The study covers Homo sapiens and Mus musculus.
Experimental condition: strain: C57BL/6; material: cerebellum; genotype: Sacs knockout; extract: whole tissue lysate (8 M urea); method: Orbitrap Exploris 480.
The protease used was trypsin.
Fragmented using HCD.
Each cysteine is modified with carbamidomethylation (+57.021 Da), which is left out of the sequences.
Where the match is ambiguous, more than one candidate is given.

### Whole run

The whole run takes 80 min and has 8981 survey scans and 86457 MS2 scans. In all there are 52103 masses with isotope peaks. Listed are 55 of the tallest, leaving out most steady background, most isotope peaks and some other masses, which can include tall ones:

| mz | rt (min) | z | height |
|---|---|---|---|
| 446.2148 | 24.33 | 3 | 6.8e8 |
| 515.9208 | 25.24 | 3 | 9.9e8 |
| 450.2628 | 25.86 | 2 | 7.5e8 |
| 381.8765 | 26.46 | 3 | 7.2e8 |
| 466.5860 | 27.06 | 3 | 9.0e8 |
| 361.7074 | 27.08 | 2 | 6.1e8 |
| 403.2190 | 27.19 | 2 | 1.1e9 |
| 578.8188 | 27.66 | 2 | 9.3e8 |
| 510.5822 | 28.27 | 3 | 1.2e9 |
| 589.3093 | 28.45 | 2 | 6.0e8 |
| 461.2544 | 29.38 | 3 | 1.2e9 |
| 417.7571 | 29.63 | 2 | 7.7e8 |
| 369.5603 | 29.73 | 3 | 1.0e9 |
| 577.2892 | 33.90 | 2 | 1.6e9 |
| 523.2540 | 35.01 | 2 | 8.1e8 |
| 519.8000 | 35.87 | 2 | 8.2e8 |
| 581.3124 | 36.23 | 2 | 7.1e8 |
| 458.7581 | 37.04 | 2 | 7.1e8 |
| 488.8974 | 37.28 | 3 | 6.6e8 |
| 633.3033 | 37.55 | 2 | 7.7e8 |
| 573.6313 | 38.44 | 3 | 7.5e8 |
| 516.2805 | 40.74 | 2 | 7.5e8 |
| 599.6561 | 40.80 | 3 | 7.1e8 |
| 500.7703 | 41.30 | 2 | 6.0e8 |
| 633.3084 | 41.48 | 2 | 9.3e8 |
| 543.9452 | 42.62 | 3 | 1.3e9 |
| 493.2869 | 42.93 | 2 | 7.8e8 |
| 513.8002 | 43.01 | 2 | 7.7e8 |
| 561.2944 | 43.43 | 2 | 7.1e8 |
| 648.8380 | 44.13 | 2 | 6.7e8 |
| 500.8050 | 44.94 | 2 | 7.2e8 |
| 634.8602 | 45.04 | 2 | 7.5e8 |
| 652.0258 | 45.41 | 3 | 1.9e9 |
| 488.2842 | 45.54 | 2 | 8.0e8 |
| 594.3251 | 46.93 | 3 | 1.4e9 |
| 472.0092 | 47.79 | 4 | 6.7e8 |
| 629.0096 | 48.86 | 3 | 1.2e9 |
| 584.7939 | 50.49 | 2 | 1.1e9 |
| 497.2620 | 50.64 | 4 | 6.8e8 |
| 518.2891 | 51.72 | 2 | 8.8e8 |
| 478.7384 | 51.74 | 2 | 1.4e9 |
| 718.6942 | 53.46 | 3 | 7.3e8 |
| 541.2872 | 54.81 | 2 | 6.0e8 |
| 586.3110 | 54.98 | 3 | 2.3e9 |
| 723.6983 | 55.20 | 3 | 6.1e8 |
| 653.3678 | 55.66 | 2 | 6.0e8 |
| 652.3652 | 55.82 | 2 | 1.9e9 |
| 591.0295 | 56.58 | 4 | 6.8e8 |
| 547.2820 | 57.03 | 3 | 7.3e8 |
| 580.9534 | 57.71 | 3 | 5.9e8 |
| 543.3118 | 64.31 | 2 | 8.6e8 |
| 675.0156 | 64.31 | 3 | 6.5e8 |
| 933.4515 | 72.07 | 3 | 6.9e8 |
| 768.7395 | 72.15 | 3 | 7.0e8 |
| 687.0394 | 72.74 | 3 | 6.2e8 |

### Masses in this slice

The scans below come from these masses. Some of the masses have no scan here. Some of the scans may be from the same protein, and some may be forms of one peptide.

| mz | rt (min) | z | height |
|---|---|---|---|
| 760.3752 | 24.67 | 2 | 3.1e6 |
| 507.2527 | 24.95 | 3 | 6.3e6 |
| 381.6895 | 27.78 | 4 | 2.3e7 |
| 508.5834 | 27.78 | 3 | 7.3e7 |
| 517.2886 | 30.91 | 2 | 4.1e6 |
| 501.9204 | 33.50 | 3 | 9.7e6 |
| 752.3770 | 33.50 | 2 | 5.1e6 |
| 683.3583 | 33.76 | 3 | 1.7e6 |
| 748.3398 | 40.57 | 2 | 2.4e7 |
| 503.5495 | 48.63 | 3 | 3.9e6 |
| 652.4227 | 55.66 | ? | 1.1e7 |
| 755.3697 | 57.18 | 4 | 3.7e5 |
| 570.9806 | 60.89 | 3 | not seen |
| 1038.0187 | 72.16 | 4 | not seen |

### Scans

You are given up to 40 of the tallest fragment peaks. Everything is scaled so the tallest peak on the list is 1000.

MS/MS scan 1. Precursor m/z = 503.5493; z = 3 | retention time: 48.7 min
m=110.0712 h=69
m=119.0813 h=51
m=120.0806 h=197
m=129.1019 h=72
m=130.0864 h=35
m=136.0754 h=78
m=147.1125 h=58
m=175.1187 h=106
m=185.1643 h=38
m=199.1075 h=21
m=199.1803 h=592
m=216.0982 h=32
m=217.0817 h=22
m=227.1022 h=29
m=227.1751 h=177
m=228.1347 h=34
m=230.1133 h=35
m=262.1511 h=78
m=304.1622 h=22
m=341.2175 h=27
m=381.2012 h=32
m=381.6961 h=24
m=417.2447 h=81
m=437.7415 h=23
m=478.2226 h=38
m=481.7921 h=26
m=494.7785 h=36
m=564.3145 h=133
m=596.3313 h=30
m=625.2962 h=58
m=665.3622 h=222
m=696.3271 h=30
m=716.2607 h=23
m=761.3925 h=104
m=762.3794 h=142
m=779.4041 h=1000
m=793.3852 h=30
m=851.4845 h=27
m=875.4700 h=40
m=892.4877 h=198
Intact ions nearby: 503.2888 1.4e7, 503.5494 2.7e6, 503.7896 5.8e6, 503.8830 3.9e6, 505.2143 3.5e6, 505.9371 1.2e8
Identified fragments:
175.1187	y1
262.1511	y2
478.2226	y4
625.2962	y5
696.3271	y6
793.3852	y7
716.2607	b5
120.0806	imm. F
136.0754	imm. Y
Peptide call: YEEM[+15.9949]FPAFTDSR
Assignment confidence: confident, 99%
Likely also present: LLNTFLER (2+, m/z 503.29): b2 227.1751, y2 304.1622, b3 341.2175, y3 417.2447, y4 564.3145, y5 665.3622, y6 779.4041, y7 892.4877

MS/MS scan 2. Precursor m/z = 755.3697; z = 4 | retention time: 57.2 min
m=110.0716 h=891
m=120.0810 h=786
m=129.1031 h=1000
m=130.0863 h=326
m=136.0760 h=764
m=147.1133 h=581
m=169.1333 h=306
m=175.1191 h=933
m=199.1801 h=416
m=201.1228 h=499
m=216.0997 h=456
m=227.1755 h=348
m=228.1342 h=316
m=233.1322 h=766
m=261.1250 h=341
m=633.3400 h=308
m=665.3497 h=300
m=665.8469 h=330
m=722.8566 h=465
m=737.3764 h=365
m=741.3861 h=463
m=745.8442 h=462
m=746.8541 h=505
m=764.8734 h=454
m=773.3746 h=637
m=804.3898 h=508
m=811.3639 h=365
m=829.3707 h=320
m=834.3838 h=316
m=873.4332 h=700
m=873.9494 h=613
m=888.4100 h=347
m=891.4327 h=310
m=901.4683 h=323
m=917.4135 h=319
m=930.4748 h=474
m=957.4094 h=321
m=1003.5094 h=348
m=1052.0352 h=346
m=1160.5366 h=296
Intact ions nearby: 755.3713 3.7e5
Identified fragments:
175.1191	y1
665.3497	y12++
722.8566	y13++
773.3746	y14++
873.4332	y16++
1003.5094	y18++
1052.0352	y19++
261.1250	b2
633.3400	y12-CH4SO++
764.8734	y14-NH3++
233.1322	a2
120.0810	imm. F
136.0760	imm. Y
665.8469	y12++ M+1
Peptide call: M[+15.9949]LSGGFGYSPFLSITDGNM[+15.9949]PATRPASRR
Assignment confidence: fairly confident, 90%

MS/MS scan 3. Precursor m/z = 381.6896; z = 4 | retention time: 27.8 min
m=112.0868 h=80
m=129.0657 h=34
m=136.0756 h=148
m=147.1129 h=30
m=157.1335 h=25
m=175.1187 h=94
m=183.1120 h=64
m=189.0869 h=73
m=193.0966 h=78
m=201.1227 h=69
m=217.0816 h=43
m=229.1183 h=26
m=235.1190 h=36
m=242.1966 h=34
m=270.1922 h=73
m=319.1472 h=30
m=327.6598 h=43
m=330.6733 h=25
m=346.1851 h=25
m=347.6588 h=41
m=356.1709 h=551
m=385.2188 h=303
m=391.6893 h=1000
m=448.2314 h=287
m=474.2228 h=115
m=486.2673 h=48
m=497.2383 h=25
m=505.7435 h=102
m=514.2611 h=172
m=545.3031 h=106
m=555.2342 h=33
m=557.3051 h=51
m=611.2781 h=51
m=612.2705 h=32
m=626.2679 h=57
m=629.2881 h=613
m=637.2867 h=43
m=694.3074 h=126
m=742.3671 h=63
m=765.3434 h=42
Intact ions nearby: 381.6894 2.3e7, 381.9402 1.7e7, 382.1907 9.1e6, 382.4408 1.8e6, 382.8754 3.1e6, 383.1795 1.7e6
Identified fragments:
175.1187	y1
327.6598	y4++
356.1709	y5++
391.6893	y6++
448.2314	y7++
505.7435	y8++
270.1922	b2
385.2188	b3
514.2611	b4
629.2881	b5
742.3671	b6
474.2228	y3-NH3
637.2867	y4-NH3
319.1472	y4-NH3++
694.3074	y5-NH3
347.6588	y5-NH3++
765.3434	y6-NH3
497.2383	b4-NH3
611.2781	b5-H2O
242.1966	a2
486.2673	a4
129.0657	int. AG
201.1227	int. LD-CO
229.1183	int. LD
112.0868	imm. R-NH3
136.0756	imm. Y
Peptide call: RLDEDLAGYCRR
Assignment confidence: confident, 99%

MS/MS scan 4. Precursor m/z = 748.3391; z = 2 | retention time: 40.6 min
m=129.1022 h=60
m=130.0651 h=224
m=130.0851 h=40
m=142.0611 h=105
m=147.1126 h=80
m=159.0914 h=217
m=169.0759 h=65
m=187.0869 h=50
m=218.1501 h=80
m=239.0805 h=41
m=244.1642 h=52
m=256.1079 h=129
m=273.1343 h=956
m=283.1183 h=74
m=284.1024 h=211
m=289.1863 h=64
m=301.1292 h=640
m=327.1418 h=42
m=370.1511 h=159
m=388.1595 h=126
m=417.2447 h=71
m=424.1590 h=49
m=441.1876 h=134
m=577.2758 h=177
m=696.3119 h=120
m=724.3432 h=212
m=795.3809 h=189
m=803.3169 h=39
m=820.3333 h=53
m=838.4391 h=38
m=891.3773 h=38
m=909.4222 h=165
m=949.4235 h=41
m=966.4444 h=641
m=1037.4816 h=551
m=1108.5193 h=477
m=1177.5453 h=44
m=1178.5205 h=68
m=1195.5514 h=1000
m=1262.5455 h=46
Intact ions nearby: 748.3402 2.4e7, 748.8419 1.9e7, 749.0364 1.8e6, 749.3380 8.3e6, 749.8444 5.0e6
Identified fragments:
147.1126	y1
218.1501	y2
289.1863	y3
417.2447	y4
577.2758	y5
724.3432	y6
795.3809	y7
909.4222	y8
966.4444	y9
1037.4816	y10
1108.5193	y11
1195.5514	y12
301.1292	b2
388.1595	b3
129.1022	y1-H2O
130.0851	y1-NH3
949.4235	y9-NH3
1177.5453	y12-H2O
1178.5205	y12-NH3
283.1183	b2-H2O
284.1024	b2-NH3
370.1511	b3-H2O
441.1876	b4-H2O
273.1343	a2
159.0914	imm. W
Peptide call: NWSAAGNAFCQAAK
Assignment confidence: confident, 99%

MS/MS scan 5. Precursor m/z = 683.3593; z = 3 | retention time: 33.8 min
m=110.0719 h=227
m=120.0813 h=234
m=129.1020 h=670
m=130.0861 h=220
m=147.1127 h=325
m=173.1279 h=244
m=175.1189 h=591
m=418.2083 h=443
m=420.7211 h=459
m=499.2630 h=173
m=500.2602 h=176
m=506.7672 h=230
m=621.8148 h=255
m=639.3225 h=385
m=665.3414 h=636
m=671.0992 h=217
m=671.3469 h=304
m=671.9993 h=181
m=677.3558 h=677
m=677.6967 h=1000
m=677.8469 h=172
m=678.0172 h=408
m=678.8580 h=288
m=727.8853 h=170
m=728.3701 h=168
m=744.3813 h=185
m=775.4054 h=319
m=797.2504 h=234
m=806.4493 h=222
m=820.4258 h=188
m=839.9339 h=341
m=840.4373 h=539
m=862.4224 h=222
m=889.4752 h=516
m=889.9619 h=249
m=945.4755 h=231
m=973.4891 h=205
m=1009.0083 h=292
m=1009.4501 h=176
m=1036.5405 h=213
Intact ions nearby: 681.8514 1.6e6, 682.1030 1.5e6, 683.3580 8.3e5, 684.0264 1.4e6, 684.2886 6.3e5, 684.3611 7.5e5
Identified fragments:
175.1189	y1
806.4493	y7
1036.5405	y9
775.4054	y14++
839.9339	y15++
889.4752	y16++
499.2630	b4
728.3701	b7
506.7672	b9++
621.8148	b11++
671.3469	b12++
727.8853	b13++
820.4258	b15++
639.3225	b6-H2O
677.3558	parent-H2O+++
120.0813	imm. F
840.4373	y15++ M+1
Peptide call: NRVESAAQRTEVLQGFSR
Assignment confidence: confident, 99%

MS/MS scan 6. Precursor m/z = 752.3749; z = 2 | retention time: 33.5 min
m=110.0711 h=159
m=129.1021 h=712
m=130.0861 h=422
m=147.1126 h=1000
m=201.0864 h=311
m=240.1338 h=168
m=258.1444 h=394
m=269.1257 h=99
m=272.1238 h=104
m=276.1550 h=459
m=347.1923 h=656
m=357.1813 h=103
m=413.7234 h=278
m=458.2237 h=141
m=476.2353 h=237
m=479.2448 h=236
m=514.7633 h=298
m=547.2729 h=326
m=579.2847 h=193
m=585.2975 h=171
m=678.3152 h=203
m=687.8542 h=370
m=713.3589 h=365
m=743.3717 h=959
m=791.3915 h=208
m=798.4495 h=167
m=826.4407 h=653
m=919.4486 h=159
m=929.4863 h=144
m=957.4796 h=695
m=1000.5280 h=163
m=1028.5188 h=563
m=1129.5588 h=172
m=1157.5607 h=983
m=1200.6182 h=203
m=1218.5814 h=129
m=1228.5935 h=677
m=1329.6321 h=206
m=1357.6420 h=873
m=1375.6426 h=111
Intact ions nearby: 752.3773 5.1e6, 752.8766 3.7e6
Identified fragments:
147.1126	y1
276.1550	y2
347.1923	y3
476.2353	y4
547.2729	y5
678.3152	y6
791.3915	y7
919.4486	y8
687.8542	y12++
585.2975	b5
713.3589	b6
357.1813	b6++
826.4407	b7
413.7234	b7++
957.4796	b8
479.2448	b8++
1028.5188	b9
514.7633	b9++
1157.5607	b10
579.2847	b10++
1228.5935	b11
1357.6420	b12
129.1021	y1-H2O
130.0861	y1-NH3
258.1444	y2-H2O
458.2237	y4-H2O
269.1257	b2-NH3
798.4495	a7
929.4863	a8
1000.5280	a9
1129.5588	a10
743.3717	parent-H2O++
201.0864	int. EA
272.1238	int. AEA
Peptide call: EREAVQLMAEAEK
Assignment confidence: confident, 99%

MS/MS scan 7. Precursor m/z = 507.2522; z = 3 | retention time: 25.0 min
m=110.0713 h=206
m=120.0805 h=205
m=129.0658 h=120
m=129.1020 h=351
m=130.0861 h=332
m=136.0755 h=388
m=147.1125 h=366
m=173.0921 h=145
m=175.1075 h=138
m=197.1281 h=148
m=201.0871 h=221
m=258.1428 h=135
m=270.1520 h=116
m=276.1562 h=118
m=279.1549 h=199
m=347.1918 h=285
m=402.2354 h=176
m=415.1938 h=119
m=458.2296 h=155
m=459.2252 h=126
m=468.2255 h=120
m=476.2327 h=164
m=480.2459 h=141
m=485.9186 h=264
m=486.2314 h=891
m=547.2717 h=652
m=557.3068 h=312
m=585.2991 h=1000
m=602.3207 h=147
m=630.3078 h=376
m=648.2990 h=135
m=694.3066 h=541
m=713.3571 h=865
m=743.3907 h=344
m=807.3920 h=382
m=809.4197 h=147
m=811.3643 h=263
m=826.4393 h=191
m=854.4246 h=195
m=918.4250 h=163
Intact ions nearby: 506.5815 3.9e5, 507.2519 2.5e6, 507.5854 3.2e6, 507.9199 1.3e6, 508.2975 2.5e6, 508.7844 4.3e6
Against scan 6, this peptide measures about 16.00 Da heavier. Recurring here: scan 6's b5, b6, b7, y1, y2, y3, y4 and y5. Shifted by that mass: that scan's y6 to 694.3066, y7 to 807.3920.
Identified fragments:
147.1125	y1
276.1562	y2
347.1918	y3
476.2327	y4
547.2717	y5
694.3066	y6
807.3920	y7
468.2255	y8++
415.1938	b3
486.2314	b4
585.2991	b5
713.3571	b6
826.4393	b7
129.1020	y1-H2O
130.0861	y1-NH3
258.1428	y2-H2O
630.3078	y6-CH4SO
743.3907	y7-CH4SO
918.4250	y8-NH3
459.2252	y8-H2O++
809.4197	b7-NH3
557.3068	a5
485.9186	parent-CH4SO+++
173.0921	int. EA-CO
201.0871	int. EA
Peptide call: EREAVQLM[+15.9949]AEAEK
Assignment confidence: confident, 99%

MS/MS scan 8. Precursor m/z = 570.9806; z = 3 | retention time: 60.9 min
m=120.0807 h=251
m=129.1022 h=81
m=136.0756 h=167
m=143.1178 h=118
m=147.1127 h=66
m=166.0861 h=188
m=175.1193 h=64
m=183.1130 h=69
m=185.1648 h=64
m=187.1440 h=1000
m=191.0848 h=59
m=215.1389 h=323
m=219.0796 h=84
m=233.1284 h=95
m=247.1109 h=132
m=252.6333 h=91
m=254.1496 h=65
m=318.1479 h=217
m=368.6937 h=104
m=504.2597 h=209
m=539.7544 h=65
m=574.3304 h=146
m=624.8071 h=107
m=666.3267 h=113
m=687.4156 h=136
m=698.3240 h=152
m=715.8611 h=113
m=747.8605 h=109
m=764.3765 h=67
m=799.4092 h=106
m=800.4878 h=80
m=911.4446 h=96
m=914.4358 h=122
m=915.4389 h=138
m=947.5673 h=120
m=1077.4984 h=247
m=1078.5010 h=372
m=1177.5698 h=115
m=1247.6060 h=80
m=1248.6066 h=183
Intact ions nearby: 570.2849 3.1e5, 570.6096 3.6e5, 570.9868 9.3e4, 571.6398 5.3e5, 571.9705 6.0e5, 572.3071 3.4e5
Identified fragments:
175.1193	y1
574.3304	y5
687.4156	y6
947.5673	y8
504.2597	b4
252.6333	b4++
764.3765	b6
911.4446	b7
120.0807	imm. F
136.0756	imm. Y
Peptide call: RSLM[+15.9949]PYFLLTQAVR
Assignment confidence: fairly confident, 90%
Likely also present: TLVM[+15.9949]AVYDFDRFSK (3+, m/z 569.95): y1 147.1127, b2 215.1389, y6 799.4092, y7 914.4358, y8 1077.4984, y10 1247.6060

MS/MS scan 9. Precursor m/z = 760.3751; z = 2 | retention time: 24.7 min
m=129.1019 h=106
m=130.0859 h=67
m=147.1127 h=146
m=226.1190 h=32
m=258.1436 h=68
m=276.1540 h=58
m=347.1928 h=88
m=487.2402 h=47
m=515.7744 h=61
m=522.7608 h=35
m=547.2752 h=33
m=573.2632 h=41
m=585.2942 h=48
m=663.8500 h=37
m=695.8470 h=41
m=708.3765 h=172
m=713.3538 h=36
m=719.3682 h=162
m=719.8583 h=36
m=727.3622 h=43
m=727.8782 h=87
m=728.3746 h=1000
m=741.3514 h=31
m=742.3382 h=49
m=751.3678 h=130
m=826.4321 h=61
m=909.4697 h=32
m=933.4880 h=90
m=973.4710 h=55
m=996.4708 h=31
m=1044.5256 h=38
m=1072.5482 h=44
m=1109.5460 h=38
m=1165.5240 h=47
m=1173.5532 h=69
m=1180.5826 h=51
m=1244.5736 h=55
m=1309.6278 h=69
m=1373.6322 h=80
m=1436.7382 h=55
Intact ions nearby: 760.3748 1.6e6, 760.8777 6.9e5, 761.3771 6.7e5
The same neutral mass as scan 7, at another charge and at about the same time. The peaks in common include scan 7's b5, b6, b7, y1, y2, y3 and y5.
Identified fragments:
147.1127	y1
276.1540	y2
347.1928	y3
547.2752	y5
695.8470	y12++
585.2942	b5
713.3538	b6
826.4321	b7
973.4710	b8
487.2402	b8++
1044.5256	b9
522.7608	b9++
1173.5532	b10
1244.5736	b11
1373.6322	b12
129.1019	y1-H2O
130.0859	y1-NH3
258.1436	y2-H2O
663.8500	y12-CH4SO++
909.4697	b8-CH4SO
1309.6278	b12-CH4SO
728.3746	parent-CH4SO++
751.3678	parent-H2O++
Peptide call: EREAVQLM[+15.9949]AEAEK
Assignment confidence: confident, 99%
Likely also present: QTSQQPAGPPAQQRPPPQGGPPQPGPGPQR (4+, m/z 760.39): b5 573.2632, y7 708.3765, b7 741.3514, y9 933.4880

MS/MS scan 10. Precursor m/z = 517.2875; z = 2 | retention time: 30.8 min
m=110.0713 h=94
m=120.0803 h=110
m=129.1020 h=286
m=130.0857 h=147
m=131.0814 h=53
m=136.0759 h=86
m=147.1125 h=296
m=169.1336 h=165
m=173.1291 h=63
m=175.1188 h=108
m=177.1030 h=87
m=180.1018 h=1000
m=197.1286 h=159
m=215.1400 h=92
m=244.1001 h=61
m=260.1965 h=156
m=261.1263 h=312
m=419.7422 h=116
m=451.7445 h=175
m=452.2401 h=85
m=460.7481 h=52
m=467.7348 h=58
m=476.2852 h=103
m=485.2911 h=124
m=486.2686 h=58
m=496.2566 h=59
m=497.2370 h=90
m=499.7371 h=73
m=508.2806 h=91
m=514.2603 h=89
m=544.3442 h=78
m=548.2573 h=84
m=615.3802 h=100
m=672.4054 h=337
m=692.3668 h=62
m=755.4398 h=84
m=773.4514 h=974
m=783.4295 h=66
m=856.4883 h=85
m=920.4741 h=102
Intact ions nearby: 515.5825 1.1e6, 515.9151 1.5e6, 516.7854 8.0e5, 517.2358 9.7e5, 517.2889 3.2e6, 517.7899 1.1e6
Identified fragments:
147.1125	y1
260.1965	y2
544.3442	y5
615.3802	y6
672.4054	y7
773.4514	y8
460.7481	y9++
261.1263	b2
129.1020	y1-H2O
130.0857	y1-NH3
755.4398	y8-H2O
856.4883	y9-CH4SO
451.7445	y9-H2O++
197.1286	b2-CH4SO
485.2911	parent-CH4SO++
508.2806	parent-H2O++
Peptide call: LM[+15.9949]TGAGNILK
Assignment confidence: confident, 99%

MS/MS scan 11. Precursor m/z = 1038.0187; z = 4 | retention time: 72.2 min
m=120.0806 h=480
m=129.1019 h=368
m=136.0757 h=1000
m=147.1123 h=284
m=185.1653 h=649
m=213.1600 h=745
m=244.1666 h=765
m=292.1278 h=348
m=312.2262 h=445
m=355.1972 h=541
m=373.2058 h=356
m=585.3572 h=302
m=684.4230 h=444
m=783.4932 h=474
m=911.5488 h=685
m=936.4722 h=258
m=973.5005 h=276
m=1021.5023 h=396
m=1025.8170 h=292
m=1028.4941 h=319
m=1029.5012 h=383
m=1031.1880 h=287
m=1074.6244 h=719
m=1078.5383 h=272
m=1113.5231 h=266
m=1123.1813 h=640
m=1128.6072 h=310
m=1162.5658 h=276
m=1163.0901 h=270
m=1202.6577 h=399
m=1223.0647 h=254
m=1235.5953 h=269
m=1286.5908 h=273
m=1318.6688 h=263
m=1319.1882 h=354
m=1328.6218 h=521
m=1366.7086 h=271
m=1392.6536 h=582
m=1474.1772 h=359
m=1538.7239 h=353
Identified fragments:
147.1123	y1
244.1666	y2
373.2058	y3
585.3572	y5
684.4230	y6
783.4932	y7
911.5488	y8
1074.6244	y9
1202.6577	y10
213.1600	b2
312.2262	b3
1235.5953	b20++
1328.6218	b22++
1392.6536	b23++
1474.1772	b24++
1025.8170	b25+++
129.1019	y1-H2O
355.1972	y3-H2O
185.1653	a2
292.1278	int. QY
120.0806	imm. F
136.0757	imm. Y
Peptide call: VLVLDDTNHERERLDQLFEM[+15.9949]ADQYQYQVVLVEPK
Assignment confidence: fairly confident, 90%

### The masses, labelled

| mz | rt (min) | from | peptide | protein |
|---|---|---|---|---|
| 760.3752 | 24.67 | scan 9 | EREAVQLM[+15.9949]AEAEK | Napb |
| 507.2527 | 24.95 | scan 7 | EREAVQLM[+15.9949]AEAEK | Napb |
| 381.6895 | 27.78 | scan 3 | RLDEDLAGYCRR | Cnp |
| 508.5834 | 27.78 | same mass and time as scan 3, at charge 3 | RLDEDLAGYCRR | Cnp |
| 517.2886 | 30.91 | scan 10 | LM[+15.9949]TGAGNILK | Slc8a1 |
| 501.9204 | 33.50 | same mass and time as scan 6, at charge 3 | EREAVQLMAEAEK | Napb |
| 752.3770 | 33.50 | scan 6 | EREAVQLMAEAEK | Napb |
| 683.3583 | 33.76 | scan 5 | NRVESAAQRTEVLQGFSR | Rap1gap |
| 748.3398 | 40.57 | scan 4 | NWSAAGNAFCQAAK | Napb |
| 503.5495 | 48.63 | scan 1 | YEEM[+15.9949]FPAFTDSR | Napb |
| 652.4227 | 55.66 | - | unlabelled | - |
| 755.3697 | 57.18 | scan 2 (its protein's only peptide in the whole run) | M[+15.9949]LSGGFGYSPFLSITDGNM[+15.9949]PATRPASRR | Mlf2 (rests on one peptide) |
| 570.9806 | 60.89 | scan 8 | RSLM[+15.9949]PYFLLTQAVR | Psmd3 |
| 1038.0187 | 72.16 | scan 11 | VLVLDDTNHERERLDQLFEM[+15.9949]ADQYQYQVVLVEPK | Cnp |

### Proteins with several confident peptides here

- Scans 1, 4, 6, 7 and 9: 3 peptides of Beta-soluble NSF attachment protein (Napb, P28663). These scans cover residues 7-19, 57-70 and 228-239 of its 298 residues.
- Scans 3 and 11: 2 peptides of 2',3'-cyclic-nucleotide 3'-phosphodiesterase (Cnp, P16330). These scans cover residues 102-113 and 117-150 of its 420 residues.